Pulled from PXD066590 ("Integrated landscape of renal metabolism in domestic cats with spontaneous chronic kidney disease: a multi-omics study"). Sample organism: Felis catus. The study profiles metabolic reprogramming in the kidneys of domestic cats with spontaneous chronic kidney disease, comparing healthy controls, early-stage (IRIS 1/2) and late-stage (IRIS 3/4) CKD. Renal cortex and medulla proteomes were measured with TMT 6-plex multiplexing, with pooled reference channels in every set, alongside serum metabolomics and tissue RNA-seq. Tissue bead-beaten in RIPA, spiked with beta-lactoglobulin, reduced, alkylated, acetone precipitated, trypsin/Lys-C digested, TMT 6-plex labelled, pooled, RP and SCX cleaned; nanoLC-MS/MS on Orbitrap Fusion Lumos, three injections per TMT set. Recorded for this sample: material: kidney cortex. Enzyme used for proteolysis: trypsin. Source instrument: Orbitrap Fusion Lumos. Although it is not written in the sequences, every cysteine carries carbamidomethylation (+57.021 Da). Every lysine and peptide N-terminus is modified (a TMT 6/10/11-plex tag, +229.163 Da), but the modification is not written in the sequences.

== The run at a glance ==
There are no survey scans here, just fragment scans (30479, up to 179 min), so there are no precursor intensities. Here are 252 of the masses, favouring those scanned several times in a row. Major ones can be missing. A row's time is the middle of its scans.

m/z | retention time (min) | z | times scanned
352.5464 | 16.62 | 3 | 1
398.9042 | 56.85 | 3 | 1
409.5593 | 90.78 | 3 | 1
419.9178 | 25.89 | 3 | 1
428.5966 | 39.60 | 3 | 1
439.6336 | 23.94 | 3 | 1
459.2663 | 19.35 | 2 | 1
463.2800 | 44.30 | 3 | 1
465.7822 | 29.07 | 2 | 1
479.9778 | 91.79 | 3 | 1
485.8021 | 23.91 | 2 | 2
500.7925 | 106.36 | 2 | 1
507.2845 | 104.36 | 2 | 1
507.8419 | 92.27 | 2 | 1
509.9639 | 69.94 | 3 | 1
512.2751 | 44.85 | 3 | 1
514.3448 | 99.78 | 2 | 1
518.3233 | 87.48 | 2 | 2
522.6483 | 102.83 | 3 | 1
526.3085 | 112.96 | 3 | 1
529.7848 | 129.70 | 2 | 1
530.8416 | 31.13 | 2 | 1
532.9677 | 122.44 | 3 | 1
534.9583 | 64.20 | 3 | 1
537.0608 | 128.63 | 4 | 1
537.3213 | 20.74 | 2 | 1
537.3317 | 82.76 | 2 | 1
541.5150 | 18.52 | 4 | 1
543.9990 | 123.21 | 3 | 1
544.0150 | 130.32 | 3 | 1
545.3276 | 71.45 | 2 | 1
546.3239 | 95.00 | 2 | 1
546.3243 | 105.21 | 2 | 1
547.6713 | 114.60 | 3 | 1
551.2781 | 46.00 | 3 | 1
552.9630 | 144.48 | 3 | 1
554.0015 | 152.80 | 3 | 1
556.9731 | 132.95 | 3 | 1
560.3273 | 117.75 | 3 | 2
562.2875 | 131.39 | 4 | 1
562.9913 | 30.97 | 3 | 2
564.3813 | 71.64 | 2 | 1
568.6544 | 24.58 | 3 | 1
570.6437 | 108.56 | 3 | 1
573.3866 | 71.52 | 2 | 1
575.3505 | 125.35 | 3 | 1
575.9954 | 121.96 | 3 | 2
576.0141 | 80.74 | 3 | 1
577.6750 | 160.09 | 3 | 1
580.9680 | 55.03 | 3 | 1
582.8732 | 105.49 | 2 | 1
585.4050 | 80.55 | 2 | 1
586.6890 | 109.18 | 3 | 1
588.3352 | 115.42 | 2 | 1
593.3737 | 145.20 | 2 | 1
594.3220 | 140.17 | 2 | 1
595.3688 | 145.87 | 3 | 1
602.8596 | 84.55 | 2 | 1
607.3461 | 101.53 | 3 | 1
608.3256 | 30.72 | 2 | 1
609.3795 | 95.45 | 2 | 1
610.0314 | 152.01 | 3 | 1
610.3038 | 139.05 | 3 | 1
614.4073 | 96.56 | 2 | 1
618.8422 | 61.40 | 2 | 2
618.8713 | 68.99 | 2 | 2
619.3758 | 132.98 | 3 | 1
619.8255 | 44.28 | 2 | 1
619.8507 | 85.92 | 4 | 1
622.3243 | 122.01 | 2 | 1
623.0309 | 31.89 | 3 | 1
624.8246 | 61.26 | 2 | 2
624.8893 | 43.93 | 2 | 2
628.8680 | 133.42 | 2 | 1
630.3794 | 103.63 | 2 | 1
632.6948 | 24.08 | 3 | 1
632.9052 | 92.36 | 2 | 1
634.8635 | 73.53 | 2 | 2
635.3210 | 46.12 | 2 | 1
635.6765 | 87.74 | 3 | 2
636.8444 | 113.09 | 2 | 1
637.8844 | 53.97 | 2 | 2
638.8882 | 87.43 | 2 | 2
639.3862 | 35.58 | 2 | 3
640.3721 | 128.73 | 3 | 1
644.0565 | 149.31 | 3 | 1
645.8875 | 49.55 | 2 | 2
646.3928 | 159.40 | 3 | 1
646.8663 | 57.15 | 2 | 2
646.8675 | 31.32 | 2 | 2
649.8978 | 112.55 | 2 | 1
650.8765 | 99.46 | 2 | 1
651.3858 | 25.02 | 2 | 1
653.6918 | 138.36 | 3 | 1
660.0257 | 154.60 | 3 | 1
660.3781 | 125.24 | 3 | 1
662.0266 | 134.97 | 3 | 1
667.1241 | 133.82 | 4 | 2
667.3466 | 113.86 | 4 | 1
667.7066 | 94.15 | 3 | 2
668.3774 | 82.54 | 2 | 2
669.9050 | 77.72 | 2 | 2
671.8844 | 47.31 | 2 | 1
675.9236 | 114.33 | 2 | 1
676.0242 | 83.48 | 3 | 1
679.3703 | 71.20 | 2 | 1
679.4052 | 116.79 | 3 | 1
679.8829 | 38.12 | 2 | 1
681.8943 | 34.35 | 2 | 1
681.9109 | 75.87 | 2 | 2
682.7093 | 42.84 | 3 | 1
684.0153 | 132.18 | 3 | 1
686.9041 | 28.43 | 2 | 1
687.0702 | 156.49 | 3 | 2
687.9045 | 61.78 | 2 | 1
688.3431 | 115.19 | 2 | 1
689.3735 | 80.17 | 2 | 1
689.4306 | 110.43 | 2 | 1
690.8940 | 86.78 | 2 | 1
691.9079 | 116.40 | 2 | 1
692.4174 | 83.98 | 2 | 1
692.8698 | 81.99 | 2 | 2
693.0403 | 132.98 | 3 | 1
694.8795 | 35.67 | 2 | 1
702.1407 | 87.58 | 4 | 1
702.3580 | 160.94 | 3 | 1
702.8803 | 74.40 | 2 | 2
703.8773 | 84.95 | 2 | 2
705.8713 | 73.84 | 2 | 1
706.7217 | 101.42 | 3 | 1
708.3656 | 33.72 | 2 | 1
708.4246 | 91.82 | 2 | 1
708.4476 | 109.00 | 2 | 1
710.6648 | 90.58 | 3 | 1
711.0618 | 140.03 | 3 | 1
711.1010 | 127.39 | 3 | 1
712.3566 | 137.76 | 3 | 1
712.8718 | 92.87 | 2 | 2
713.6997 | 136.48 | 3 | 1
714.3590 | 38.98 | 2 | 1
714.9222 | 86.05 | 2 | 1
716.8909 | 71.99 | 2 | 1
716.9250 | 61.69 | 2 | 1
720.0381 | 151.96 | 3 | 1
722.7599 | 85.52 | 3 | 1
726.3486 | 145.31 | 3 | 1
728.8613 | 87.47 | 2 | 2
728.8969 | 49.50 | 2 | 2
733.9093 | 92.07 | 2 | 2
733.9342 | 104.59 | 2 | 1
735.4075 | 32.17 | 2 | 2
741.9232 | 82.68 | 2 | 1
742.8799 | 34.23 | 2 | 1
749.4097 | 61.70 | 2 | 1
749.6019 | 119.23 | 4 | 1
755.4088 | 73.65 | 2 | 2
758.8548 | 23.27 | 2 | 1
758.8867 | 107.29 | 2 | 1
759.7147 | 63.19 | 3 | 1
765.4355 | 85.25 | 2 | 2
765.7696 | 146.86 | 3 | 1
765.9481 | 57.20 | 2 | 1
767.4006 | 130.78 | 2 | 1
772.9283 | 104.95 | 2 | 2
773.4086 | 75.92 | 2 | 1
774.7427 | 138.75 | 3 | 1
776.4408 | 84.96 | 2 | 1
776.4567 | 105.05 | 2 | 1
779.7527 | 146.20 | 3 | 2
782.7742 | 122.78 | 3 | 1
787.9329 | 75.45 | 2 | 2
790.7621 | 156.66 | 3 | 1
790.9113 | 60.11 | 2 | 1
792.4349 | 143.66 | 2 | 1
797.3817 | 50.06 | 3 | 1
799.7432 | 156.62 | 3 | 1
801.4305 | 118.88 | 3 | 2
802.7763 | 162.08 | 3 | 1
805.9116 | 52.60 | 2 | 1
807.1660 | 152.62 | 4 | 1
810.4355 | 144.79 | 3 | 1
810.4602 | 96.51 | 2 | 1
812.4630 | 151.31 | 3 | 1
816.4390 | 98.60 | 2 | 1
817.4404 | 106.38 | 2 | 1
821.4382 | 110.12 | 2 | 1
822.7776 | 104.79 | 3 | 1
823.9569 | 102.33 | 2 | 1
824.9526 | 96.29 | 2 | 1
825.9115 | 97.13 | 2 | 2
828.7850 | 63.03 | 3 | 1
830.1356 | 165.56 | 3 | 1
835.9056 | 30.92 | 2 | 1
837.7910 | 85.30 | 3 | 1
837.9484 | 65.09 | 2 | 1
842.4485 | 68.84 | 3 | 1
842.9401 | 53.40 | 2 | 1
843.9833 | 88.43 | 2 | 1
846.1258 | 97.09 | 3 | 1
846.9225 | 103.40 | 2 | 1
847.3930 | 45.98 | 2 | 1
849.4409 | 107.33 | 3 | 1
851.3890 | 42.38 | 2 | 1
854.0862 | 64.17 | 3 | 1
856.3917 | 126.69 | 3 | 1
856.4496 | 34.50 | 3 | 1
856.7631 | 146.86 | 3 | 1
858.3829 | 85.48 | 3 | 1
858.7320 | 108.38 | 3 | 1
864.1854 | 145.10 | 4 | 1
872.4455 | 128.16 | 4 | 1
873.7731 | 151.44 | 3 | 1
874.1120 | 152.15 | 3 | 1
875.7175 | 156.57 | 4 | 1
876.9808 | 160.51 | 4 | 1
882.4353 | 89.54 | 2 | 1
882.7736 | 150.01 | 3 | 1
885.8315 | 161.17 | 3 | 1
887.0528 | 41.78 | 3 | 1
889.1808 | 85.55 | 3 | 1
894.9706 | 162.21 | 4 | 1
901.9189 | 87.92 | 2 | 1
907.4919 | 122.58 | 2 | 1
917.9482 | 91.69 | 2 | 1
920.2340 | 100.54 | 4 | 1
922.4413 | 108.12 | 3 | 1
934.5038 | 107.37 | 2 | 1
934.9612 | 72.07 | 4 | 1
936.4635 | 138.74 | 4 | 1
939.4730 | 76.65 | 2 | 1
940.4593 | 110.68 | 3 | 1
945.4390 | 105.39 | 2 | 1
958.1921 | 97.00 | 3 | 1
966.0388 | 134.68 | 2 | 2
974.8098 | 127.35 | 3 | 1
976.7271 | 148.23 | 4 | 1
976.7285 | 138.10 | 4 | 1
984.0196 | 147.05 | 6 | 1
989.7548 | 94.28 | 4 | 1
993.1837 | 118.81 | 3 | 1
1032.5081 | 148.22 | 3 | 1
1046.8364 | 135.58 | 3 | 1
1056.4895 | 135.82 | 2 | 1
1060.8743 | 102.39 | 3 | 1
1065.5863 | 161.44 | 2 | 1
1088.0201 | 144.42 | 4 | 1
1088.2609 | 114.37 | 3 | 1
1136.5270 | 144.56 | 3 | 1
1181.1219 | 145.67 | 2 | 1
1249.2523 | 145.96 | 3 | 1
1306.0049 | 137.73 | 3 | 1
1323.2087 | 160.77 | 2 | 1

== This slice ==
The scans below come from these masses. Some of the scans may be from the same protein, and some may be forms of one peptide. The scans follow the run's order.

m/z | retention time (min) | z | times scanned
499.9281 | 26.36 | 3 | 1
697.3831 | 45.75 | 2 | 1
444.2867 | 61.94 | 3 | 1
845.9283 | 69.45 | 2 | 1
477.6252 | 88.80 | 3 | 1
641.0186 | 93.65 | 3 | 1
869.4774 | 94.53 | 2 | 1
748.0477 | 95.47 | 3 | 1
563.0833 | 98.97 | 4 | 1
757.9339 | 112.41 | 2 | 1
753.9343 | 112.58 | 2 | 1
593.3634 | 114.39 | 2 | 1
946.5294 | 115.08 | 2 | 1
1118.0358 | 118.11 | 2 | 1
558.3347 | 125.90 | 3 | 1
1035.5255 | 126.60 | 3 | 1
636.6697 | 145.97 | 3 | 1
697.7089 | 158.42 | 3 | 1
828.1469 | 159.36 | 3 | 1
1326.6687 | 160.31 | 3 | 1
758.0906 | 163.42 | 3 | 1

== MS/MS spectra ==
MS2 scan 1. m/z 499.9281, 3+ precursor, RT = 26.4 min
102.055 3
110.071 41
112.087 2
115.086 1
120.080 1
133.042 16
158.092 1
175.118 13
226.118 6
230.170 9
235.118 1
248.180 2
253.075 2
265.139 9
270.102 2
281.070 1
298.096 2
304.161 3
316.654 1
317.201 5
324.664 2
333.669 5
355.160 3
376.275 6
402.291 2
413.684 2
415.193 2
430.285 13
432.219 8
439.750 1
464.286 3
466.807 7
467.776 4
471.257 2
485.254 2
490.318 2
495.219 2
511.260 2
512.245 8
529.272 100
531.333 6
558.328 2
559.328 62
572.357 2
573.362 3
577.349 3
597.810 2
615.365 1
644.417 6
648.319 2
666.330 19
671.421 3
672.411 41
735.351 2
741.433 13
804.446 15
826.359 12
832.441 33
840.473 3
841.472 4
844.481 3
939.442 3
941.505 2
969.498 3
Rank 1: SLEICHPQER
ID confidence: high
Marked peaks: [(102.055, "immonium E"), (110.071, "immonium H"), (112.087, "immonium R-NH3"), (133.042, "immonium C(cam)"), (158.092, "y1-NH3"), (175.118, "y1"), (226.118, "internal PQ"), (230.170, "tag ion"), (235.118, "internal HP"), (265.139, "y4++"), (270.102, "internal CH-CO"), (298.096, "internal CH"), (304.161, "y2"), (317.201, "b1"), (324.664, "y5-H2O++"), (333.669, "y5++"), (355.160, "internal PQE"), (402.291, "a2"), (413.684, "y6++"), (415.193, "y3-NH3"), (430.285, "b2"), (432.219, "y3"), (485.254, "b6++"), (511.260, "y4-H2O"), (512.245, "y4-NH3"), (529.272, "y4"), (531.333, "a3"), (559.328, "b3"), (597.810, "b8++"), (644.417, "a4"), (648.319, "y5-H2O"), (666.330, "y5"), (672.411, "b4"), (804.446, "a5"), (826.359, "y6"), (832.441, "b5"), (939.442, "y7"), (941.505, "a6"), (969.498, "b6")]

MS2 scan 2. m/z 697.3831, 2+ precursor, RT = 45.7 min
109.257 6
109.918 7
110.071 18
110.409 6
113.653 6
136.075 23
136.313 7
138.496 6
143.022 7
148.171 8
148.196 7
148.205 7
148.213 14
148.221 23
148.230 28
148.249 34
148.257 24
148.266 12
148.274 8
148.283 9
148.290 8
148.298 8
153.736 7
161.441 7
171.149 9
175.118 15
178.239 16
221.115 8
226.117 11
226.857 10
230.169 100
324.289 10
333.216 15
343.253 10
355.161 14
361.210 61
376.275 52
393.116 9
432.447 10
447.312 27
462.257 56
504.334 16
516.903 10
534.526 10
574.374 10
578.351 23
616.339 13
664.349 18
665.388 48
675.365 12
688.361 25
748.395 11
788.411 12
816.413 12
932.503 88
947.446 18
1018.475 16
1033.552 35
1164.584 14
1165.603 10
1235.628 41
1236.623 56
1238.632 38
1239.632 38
Rank 1: MTPEQMAK
ID confidence: high
Marked peaks: [(230.169, "tag ion"), (333.216, "a1"), (355.161, "internal PEQ"), (361.210, "b1"), (376.275, "y1"), (447.312, "y2"), (462.257, "b2"), (578.351, "y3"), (788.411, "a5"), (816.413, "b5"), (932.503, "y6"), (947.446, "b6"), (1033.552, "y7")]

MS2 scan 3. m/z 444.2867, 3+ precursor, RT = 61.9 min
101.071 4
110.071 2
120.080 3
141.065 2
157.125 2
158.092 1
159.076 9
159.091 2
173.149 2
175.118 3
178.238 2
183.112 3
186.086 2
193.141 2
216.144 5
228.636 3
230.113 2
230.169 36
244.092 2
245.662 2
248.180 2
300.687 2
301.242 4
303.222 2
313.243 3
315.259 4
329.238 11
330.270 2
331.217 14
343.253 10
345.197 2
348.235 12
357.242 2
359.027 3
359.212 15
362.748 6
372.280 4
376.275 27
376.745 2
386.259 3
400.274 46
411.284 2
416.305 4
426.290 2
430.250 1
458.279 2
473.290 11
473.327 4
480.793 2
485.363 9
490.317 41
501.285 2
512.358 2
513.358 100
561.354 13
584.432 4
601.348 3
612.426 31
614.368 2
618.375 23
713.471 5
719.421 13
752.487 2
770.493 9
Rank 1: VALVTGANK
ID confidence: high
Marked peaks: [(141.065, "internal TG-H2O"), (158.092, "internal AN-CO"), (159.076, "internal TG"), (186.086, "internal AN"), (230.113, "internal TGA"), (230.169, "tag ion"), (245.662, "y2++"), (301.242, "a1"), (329.238, "b1"), (372.280, "a2"), (376.275, "y1"), (400.274, "b2"), (473.290, "y2-NH3"), (485.363, "a3"), (490.317, "y2"), (513.358, "b3"), (561.354, "y3"), (584.432, "a4"), (601.348, "y4-NH3"), (612.426, "b4"), (618.375, "y4"), (713.471, "b5"), (719.421, "y5"), (752.487, "b6-H2O"), (770.493, "b6")]

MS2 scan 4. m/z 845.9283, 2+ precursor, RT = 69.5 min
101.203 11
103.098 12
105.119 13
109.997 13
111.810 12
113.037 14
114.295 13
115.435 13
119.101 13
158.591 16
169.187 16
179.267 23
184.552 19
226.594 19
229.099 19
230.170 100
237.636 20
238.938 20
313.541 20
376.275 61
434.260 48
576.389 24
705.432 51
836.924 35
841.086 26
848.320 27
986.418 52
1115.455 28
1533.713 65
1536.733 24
Rank 1: GFYCNDESIK
ID confidence: fairly high
Marked peaks: [(230.170, "tag ion"), (376.275, "y1"), (434.260, "b2"), (576.389, "y3"), (705.432, "y4"), (836.924, "parent-H2O++"), (986.418, "b6"), (1115.455, "b7")]

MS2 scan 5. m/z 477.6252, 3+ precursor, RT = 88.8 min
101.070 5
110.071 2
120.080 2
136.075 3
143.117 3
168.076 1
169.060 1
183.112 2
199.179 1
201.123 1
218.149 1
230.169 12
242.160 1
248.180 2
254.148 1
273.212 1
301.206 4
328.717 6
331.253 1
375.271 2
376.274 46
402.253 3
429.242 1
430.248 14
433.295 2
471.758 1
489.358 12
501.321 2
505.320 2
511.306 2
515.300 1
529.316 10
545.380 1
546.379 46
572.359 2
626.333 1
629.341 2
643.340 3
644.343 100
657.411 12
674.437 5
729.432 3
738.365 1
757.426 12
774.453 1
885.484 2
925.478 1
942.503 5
Rank 1: AEVDLQGIK
ID confidence: high
Marked peaks: [(101.070, "immonium Q"), (230.169, "tag ion"), (273.212, "a1"), (301.206, "b1"), (376.274, "y1"), (402.253, "a2"), (430.248, "b2"), (489.358, "y2"), (511.306, "b3-H2O"), (529.316, "b3"), (546.379, "y3"), (626.333, "b4-H2O"), (644.343, "b4"), (657.411, "y4-NH3"), (674.437, "y4"), (729.432, "a5"), (757.426, "b5"), (885.484, "b6"), (925.478, "b7-NH3"), (942.503, "b7")]

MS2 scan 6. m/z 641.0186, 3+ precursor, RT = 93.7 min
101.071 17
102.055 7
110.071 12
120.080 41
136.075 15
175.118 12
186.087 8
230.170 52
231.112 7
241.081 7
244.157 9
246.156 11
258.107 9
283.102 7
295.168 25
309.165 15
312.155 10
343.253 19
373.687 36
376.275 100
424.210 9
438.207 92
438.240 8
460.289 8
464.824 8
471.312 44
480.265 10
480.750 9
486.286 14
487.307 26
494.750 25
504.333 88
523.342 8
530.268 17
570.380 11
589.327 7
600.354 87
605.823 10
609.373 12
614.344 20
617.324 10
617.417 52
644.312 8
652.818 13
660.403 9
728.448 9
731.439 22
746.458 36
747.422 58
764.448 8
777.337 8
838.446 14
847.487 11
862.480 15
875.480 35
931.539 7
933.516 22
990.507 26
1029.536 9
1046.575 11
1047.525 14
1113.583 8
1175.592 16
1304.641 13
Rank 1: IQEFQDGQELQK
ID confidence: high
Marked peaks: [(101.071, "immonium Q"), (102.055, "immonium E"), (120.080, "immonium F"), (186.087, "internal GQ"), (230.170, "tag ion"), (244.157, "y2-NH3++"), (258.107, "internal QE"), (343.253, "b1"), (376.275, "y1"), (471.312, "b2"), (487.307, "y2-NH3"), (504.333, "y2"), (600.354, "b3"), (617.417, "y3"), (728.448, "y4-H2O"), (746.458, "y4"), (747.422, "b4"), (847.487, "a5"), (875.480, "b5"), (931.539, "y6"), (990.507, "b6"), (1046.575, "y7"), (1047.525, "b7"), (1175.592, "b8")]

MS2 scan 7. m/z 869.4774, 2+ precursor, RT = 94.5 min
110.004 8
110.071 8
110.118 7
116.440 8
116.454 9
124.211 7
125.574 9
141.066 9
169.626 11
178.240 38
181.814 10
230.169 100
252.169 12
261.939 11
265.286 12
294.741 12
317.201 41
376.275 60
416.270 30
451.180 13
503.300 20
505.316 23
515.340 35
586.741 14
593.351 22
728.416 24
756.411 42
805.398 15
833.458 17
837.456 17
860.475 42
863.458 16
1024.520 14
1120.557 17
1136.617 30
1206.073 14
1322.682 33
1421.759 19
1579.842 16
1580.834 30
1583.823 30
Rank 1: SVSSCIEQLEK
ID confidence: high
Marked peaks: [(230.169, "tag ion"), (317.201, "b1"), (376.275, "y1"), (416.270, "b2"), (503.300, "b3"), (505.316, "y2"), (860.475, "parent-H2O++"), (863.458, "b6"), (1120.557, "b8"), (1322.682, "y9"), (1421.759, "y10")]

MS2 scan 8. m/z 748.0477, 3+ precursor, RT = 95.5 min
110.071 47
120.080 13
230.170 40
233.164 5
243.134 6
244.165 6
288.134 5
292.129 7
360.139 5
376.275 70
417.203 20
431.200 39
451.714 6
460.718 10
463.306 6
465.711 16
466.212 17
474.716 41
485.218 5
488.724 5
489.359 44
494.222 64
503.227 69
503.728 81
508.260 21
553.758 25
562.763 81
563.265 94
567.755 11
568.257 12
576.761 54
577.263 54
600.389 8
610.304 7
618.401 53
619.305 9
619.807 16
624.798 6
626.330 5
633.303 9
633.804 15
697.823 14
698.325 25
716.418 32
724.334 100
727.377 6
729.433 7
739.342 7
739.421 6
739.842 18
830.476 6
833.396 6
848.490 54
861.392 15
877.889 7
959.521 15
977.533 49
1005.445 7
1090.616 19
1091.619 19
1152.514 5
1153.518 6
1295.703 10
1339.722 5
Rank 1: YDTDHSGFIETEELK
ID confidence: high
Marked peaks: [(110.071, "immonium H"), (120.080, "immonium F"), (230.170, "tag ion"), (243.134, "internal IE"), (292.129, "internal SGF"), (360.139, "internal ETE"), (376.275, "y1"), (431.200, "b5++"), (465.711, "b6-H2O++"), (466.212, "b6-H2O++ 13C"), (474.716, "b6++"), (489.359, "y2"), (494.222, "b7-H2O++"), (503.227, "b7++"), (503.728, "b7++ 13C"), (508.260, "b2"), (567.755, "b8-H2O++"), (568.257, "b8-H2O++ 13C"), (576.761, "b8++"), (577.263, "b8++ 13C"), (600.389, "y3-H2O"), (618.401, "y3"), (633.303, "b9++"), (697.823, "b10++"), (724.334, "b4"), (729.433, "y4-H2O"), (739.342, "b11-H2O++"), (830.476, "y5-H2O"), (833.396, "a5"), (848.490, "y5"), (861.392, "b5"), (959.521, "y6-H2O"), (977.533, "y6"), (1005.445, "b7"), (1090.616, "y7"), (1091.619, "y7 13C"), (1152.514, "b8"), (1153.518, "b8 13C")]

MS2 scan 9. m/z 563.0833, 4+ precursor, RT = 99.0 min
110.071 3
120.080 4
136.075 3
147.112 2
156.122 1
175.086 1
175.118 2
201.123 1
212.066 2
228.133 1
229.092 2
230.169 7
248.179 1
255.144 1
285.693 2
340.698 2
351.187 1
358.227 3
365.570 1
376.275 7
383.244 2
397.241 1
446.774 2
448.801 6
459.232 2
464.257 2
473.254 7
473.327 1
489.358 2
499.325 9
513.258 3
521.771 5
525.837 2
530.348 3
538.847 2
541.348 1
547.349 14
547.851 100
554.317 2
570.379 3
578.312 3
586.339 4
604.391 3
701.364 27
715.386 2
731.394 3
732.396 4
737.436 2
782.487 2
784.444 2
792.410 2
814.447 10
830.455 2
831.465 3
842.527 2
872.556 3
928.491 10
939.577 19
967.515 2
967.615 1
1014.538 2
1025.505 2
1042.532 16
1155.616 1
Rank 1: QDLDINNIPTYKK
ID confidence: high
Marked peaks: [(136.075, "immonium Y"), (228.133, "internal IN"), (229.092, "internal NN"), (230.169, "tag ion"), (358.227, "b1"), (365.570, "y5+++"), (376.275, "y1"), (448.801, "y3++"), (473.254, "b2"), (499.325, "y4++"), (538.847, "y5-H2O++"), (547.851, "y5++"), (586.339, "b3"), (604.391, "y6++"), (701.364, "b4"), (814.447, "b5"), (928.491, "b6"), (1014.538, "a7"), (1025.505, "b7-NH3"), (1042.532, "b7"), (1155.616, "b8")]

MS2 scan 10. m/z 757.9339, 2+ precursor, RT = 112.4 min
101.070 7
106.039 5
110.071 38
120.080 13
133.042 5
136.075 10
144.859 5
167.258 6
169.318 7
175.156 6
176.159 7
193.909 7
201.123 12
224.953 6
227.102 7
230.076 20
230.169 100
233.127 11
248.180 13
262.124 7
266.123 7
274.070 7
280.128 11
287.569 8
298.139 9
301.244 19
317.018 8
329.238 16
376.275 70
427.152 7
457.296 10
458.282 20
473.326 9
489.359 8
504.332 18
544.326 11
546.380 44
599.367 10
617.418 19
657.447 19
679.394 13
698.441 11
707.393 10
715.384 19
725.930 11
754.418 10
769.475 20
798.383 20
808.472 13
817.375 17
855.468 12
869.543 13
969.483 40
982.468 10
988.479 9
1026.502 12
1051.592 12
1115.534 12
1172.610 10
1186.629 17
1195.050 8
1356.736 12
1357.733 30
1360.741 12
Rank 1: VQSYFDGIK
ID confidence: high
Marked peaks: [(101.070, "immonium Q"), (120.080, "immonium F"), (136.075, "immonium Y"), (230.169, "tag ion"), (301.244, "a1"), (329.238, "b1"), (376.275, "y1"), (457.296, "b2"), (489.359, "y2"), (544.326, "b3"), (546.380, "y3"), (679.394, "a4"), (707.393, "b4"), (808.472, "y5"), (969.483, "b6"), (1026.502, "b7"), (1186.629, "y8")]

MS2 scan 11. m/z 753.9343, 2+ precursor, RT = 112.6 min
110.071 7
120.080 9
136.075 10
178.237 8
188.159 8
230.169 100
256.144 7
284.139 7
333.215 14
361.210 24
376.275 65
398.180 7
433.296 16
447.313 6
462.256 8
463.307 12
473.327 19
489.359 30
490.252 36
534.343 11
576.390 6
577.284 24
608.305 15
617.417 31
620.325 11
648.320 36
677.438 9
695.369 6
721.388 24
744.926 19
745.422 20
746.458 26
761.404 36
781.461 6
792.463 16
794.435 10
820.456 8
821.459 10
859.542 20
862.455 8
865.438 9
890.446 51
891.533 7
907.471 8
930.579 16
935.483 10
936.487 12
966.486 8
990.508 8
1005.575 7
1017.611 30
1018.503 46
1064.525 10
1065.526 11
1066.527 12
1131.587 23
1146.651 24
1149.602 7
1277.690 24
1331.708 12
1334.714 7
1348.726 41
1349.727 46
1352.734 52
Rank 1: MESALEQLK
ID confidence: high
Marked peaks: [(230.169, "tag ion"), (333.215, "a1"), (361.210, "b1"), (376.275, "y1"), (462.256, "a2"), (489.359, "y2"), (490.252, "b2"), (577.284, "b3"), (617.417, "y3"), (620.325, "a4"), (648.320, "b4"), (744.926, "parent-H2O++"), (745.422, "parent-NH3++"), (746.458, "y4"), (761.404, "b5"), (859.542, "y5"), (862.455, "a6"), (890.446, "b6"), (930.579, "y6"), (990.508, "a7"), (1017.611, "y7"), (1018.503, "b7"), (1131.587, "b8"), (1146.651, "y8")]

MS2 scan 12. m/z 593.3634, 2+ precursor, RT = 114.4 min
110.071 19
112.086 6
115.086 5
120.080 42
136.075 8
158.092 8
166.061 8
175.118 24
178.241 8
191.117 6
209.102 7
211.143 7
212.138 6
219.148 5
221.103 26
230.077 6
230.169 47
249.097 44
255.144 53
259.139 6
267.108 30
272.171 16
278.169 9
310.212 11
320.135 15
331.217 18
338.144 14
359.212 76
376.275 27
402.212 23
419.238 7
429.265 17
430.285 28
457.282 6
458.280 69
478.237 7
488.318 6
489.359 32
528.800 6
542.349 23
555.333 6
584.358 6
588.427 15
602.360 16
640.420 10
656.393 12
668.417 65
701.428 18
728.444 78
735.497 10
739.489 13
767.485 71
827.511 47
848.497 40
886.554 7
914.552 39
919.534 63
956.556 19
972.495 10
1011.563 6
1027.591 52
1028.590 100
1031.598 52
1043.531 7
Rank 1: EVPLVFPR
ID confidence: high
Marked peaks: [(112.086, "immonium R-NH3"), (120.080, "immonium F"), (158.092, "y1-NH3"), (175.118, "y1"), (211.143, "internal PL"), (230.169, "tag ion"), (255.144, "y2-NH3"), (272.171, "y2"), (310.212, "internal VPL"), (331.217, "a1"), (359.212, "b1"), (402.212, "y3-NH3"), (419.238, "y3"), (430.285, "a2"), (457.282, "internal PLVF"), (458.280, "b2"), (555.333, "b3"), (584.358, "parent-H2O++"), (640.420, "a4"), (668.417, "b4"), (728.444, "y6"), (739.489, "a5"), (767.485, "b5"), (827.511, "y7"), (886.554, "a6"), (914.552, "b6")]
Probable second peptide in the scan: AGALNSNDAFVLK (3+, m/z 593.35): y1 376.275, b3 429.265, y2 489.359, b4 542.349, y3 588.427, b5 656.393, y4 735.497, b8 972.495, b9 1043.531

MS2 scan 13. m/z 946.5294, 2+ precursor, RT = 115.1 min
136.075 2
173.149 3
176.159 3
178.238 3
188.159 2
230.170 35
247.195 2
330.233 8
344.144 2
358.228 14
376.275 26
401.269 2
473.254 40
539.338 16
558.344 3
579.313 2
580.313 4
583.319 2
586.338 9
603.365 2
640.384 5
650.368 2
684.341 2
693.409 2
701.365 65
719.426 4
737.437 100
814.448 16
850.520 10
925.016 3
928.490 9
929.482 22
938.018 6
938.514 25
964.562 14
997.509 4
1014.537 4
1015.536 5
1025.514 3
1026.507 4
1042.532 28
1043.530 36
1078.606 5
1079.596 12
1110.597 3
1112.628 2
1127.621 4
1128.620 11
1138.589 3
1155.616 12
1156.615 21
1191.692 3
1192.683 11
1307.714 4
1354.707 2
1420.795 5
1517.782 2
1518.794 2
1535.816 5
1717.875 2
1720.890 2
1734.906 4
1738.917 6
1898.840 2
Relative to scan 9, the neutral mass is about 357.26 Da lighter. The peaks in common include that scan's b2, b3, b4, b5, b6, b7, b8 and y1.
Rank 1: QDLDINNIPTYK
ID confidence: high
Marked peaks: [(136.075, "immonium Y"), (230.170, "tag ion"), (330.233, "a1"), (344.144, "internal DLD"), (358.228, "b1"), (376.275, "y1"), (473.254, "b2"), (539.338, "y2"), (558.344, "a3"), (586.338, "b3"), (640.384, "y3"), (684.341, "b4-NH3"), (701.365, "b4"), (719.426, "y4-H2O"), (737.437, "y4"), (814.448, "b5"), (850.520, "y5"), (928.490, "b6"), (938.018, "parent-NH3++"), (964.562, "y6"), (1014.537, "a7"), (1015.536, "a7 13C"), (1025.514, "b7-NH3"), (1042.532, "b7"), (1043.530, "b7 13C"), (1078.606, "y7"), (1127.621, "a8"), (1138.589, "b8-NH3"), (1155.616, "b8"), (1191.692, "y8")]

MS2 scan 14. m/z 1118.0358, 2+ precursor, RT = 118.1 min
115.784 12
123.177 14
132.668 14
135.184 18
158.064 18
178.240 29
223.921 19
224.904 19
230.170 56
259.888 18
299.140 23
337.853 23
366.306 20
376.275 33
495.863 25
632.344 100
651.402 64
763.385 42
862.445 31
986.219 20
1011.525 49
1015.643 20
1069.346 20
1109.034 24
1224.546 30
Rank 1: SLSDMVCSDTSGDFQK
ID confidence: fairly high
Marked peaks: [(230.170, "tag ion"), (376.275, "y1"), (632.344, "b4"), (651.402, "y3"), (763.385, "b5"), (862.445, "b6"), (1011.525, "y7"), (1109.034, "parent-H2O++"), (1224.546, "b9")]

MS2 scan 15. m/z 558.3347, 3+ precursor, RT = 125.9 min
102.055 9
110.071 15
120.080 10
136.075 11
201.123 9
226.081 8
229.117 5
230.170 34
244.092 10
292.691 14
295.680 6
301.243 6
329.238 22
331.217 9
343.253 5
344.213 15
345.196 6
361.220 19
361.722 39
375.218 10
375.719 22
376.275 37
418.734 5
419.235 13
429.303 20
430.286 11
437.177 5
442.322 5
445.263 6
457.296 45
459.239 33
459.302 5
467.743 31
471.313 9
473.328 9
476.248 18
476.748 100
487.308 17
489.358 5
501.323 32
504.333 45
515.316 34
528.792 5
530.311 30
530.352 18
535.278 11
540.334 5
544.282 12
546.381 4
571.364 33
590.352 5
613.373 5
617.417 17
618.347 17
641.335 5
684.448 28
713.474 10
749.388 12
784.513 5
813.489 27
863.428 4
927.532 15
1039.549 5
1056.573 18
Rank 1: VLELENELQK
ID confidence: high
Marked peaks: [(102.055, "immonium E"), (230.170, "tag ion"), (301.243, "a1"), (329.238, "b1"), (376.275, "y1"), (442.322, "b2"), (487.308, "y2-NH3"), (504.333, "y2"), (571.364, "b3"), (617.417, "y3"), (684.448, "b4"), (813.489, "b5"), (927.532, "b6"), (1039.549, "b7-NH3"), (1056.573, "b7")]

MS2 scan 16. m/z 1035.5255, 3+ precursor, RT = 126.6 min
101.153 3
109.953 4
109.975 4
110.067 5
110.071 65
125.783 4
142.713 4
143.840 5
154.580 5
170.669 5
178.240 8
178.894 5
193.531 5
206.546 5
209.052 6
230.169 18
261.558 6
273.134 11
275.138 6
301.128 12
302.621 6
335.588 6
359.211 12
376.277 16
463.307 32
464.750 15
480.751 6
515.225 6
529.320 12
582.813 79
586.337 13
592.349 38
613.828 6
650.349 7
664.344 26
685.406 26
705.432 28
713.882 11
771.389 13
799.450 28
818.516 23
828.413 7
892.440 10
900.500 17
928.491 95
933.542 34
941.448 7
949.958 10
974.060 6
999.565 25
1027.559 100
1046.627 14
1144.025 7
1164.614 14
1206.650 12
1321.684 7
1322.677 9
Rank 1: EGLGVNEVHYVDNQDCIDLIESK
ID confidence: high
Marked peaks: [(110.071, "immonium H"), (230.169, "tag ion"), (273.134, "internal HY-CO"), (301.128, "internal HY"), (359.211, "b1"), (376.277, "y1"), (463.307, "y2"), (515.225, "internal HYVD"), (529.320, "b3"), (582.813, "b9++"), (586.337, "b4"), (592.349, "y3"), (664.344, "b10++"), (685.406, "b5"), (705.432, "y4"), (713.882, "b11++"), (771.389, "b12++"), (799.450, "b6"), (818.516, "y5"), (828.413, "b13++"), (892.440, "b14++"), (900.500, "a7"), (928.491, "b7"), (933.542, "y6"), (941.448, "b15-NH3++"), (949.958, "b15++"), (999.565, "a8"), (1027.559, "b8"), (1046.627, "y7"), (1144.025, "b18++"), (1164.614, "b9"), (1206.650, "y8"), (1321.684, "y9"), (1322.677, "y9 13C")]

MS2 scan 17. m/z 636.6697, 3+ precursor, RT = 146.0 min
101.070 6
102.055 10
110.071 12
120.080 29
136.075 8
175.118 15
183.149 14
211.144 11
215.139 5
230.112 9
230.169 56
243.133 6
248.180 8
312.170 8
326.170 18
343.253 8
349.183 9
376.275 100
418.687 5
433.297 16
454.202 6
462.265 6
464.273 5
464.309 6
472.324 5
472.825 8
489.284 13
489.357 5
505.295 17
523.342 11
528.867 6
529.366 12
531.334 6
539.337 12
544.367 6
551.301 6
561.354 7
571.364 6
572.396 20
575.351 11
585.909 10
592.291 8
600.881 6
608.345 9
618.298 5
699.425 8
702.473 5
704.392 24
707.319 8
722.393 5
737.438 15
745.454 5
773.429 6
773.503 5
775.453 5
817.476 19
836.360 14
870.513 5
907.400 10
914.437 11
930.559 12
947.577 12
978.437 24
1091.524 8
Rank 1: GM(ox)GTDEAAIIEILSSR
ID confidence: high
Marked peaks: [(102.055, "immonium E"), (175.118, "y1"), (230.169, "tag ion"), (349.183, "y3"), (462.265, "y4"), (575.351, "y5"), (592.291, "b4"), (704.392, "y6"), (707.319, "b5"), (817.476, "y7"), (836.360, "b6"), (907.400, "b7"), (914.437, "b8-CH4SO"), (930.559, "y8"), (978.437, "b8"), (1091.524, "b9")]

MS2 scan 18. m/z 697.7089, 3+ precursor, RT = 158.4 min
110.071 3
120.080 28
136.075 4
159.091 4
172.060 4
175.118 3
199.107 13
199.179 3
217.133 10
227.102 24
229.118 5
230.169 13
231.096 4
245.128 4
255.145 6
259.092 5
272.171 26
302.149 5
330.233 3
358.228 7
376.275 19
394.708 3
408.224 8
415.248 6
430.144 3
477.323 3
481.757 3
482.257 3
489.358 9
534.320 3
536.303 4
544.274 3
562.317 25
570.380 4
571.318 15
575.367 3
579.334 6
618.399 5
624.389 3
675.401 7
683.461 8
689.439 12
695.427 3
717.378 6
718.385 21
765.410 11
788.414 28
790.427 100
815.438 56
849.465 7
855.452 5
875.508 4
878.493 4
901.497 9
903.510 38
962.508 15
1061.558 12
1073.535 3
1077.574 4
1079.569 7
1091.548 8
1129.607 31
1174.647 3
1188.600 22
Rank 1: QGFIDLPEFPFGLEPR
ID confidence: high
Marked peaks: [(120.080, "immonium F"), (175.118, "y1"), (199.107, "internal PE-CO"), (217.133, "internal FP-CO"), (227.102, "internal PE"), (229.118, "internal ID"), (230.169, "tag ion"), (245.128, "internal FP"), (255.145, "y2-NH3"), (272.171, "y2"), (302.149, "internal PFG"), (330.233, "a1"), (358.228, "b1"), (408.224, "y7++"), (415.248, "b2"), (481.757, "y8++"), (482.257, "y8++ 13C"), (534.320, "a3"), (544.274, "internal PFGLE"), (562.317, "b3"), (571.318, "y5"), (675.401, "b4"), (718.385, "y6"), (790.427, "b5"), (815.438, "y7"), (903.510, "b6"), (962.508, "y8"), (1073.535, "y9-H2O"), (1091.548, "y9"), (1129.607, "b8"), (1188.600, "y10")]

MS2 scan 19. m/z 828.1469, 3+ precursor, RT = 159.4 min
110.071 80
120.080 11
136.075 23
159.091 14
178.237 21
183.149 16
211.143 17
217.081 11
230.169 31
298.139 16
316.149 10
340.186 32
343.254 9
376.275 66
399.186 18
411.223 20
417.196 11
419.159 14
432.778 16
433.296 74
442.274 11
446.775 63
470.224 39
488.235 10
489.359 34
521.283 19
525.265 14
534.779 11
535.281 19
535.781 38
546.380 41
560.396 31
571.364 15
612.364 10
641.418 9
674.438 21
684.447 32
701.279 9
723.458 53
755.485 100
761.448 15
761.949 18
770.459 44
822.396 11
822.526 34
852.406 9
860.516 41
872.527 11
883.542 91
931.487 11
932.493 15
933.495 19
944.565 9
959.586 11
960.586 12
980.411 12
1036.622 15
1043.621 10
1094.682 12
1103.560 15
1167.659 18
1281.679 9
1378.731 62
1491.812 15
Rank 1: IVELAHVLPTEENFLLLFR
ID confidence: fairly high
Marked peaks: [(110.071, "immonium H"), (120.080, "immonium F"), (230.169, "tag ion"), (343.254, "b1"), (446.775, "b6++"), (571.364, "b3"), (684.447, "b4"), (755.485, "b5"), (1281.679, "y10"), (1378.731, "y11"), (1491.812, "y12")]

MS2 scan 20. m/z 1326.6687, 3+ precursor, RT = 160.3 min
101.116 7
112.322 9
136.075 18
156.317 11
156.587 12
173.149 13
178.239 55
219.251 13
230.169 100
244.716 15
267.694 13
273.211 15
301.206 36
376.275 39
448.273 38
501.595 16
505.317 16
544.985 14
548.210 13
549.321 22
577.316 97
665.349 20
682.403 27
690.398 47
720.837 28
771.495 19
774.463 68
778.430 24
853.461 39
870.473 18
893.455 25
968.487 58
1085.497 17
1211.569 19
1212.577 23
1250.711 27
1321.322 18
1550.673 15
Rank 1: AFELYDQDGNGYIDENELDALLKDLCEK
ID confidence: high
Marked peaks: [(136.075, "immonium Y"), (230.169, "tag ion"), (273.211, "a1"), (301.206, "b1"), (376.275, "y1"), (448.273, "b2"), (505.317, "y2"), (549.321, "a3"), (577.316, "b3"), (665.349, "y3"), (682.403, "y7++"), (690.398, "b4"), (774.463, "y9++"), (778.430, "y4"), (853.461, "b5"), (893.455, "y5"), (968.487, "b6"), (1211.569, "b8"), (1212.577, "b8 13C"), (1250.711, "y6")]

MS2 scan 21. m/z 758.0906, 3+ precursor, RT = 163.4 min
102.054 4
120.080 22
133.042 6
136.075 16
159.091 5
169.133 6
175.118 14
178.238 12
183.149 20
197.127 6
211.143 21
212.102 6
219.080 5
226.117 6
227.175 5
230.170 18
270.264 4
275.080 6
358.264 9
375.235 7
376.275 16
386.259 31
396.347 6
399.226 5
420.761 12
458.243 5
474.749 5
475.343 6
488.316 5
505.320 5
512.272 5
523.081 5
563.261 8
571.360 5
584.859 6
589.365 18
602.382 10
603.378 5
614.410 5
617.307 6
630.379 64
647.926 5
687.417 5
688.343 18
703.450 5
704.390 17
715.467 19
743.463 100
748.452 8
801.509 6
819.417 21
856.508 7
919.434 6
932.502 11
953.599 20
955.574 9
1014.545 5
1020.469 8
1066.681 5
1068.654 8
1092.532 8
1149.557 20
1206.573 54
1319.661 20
Rank 1: GVPFLPLLGGCIDDTILSR
ID confidence: high
Marked peaks: [(120.080, "immonium F"), (133.042, "immonium C(cam)"), (169.133, "internal VP-CO"), (175.118, "y1"), (183.149, "internal LP-CO"), (197.127, "internal VP"), (211.143, "internal LP"), (227.175, "internal LL"), (230.170, "tag ion"), (275.080, "internal GGC"), (358.264, "a2"), (375.235, "y3"), (386.259, "b2"), (458.243, "y8-NH3++"), (488.316, "y4"), (571.360, "y5-H2O"), (589.365, "y5"), (602.382, "a4"), (630.379, "b4"), (704.390, "y6"), (715.467, "a5"), (743.463, "b5"), (819.417, "y7"), (932.502, "y8"), (953.599, "b7"), (1066.681, "b8"), (1092.532, "y9"), (1149.557, "y10"), (1206.573, "y11"), (1319.661, "y12")]

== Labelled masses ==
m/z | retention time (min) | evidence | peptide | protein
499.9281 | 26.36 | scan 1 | SLEICHPQER | ACOT9
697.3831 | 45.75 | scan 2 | MTPEQMAK | MYO6
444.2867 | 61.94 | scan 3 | VALVTGANK | CBR3
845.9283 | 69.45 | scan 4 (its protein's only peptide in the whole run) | GFYCNDESIK | PLPP3 (rests on one peptide)
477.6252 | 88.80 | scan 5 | AEVDLQGIK | ANXA13
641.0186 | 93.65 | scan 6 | IQEFQDGQELQK | CYP4A11
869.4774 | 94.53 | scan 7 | SVSSCIEQLEK | HIP1
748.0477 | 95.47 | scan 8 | YDTDHSGFIETEELK | CALB1
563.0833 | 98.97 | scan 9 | QDLDINNIPTYKK | CALB1
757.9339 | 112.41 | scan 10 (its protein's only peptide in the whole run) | VQSYFDGIK | PARL (rests on one peptide)
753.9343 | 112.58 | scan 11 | MESALEQLK | TALDO1
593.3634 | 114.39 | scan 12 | EVPLVFPR | ACOT9
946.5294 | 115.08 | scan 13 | QDLDINNIPTYK | CALB1
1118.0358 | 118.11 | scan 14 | SLSDMVCSDTSGDFQK | ANXA13
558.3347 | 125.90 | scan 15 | VLELENELQK | HIP1
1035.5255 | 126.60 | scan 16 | EGLGVNEVHYVDNQDCIDLIESK | MYO6
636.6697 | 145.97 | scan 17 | GM(ox)GTDEAAIIEILSSR | ANXA13
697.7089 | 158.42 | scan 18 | QGFIDLPEFPFGLEPR | BHMT
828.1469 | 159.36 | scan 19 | IVELAHVLPTEENFLLLFR | CALB1
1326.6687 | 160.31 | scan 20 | AFELYDQDGNGYIDENELDALLKDLCEK | CALB1
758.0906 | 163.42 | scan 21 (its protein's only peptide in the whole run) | GVPFLPLLGGCIDDTILSR | MRPL10 (rests on one peptide)

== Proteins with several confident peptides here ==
- Scans 1 and 12: 2 peptides of HotDog ACOT-type domain-containing protein (ACOT9, A0ABI7VY20). These scans cover residues 305-314 and 410-417 of its 449 residues.
- Scans 2 and 16: 2 peptides of Unconventional myosin-VI (MYO6, A0ABI7XDY8). These scans cover residues 499-521 and 1053-1060 of its 1294 residues.
- Scans 5, 14 and 17: 3 peptides of Annexin (ANXA13, A0ABI7YC11). These scans cover residues 70-85, 317-325 and 335-350 of its 357 residues.
- Scans 7 and 15: 2 peptides of Huntingtin interacting protein 1 (HIP1, A0ABI7WAI4). These scans cover residues 663-673 and 986-995 of its 1036 residues.
- Scans 8, 9, 13, 19 and 20: 5 peptides of Calbindin (CALB1, A0ABI7YN78). These scans cover residues 75-93, 110-124, 194-221 and 224-236 of its 261 residues.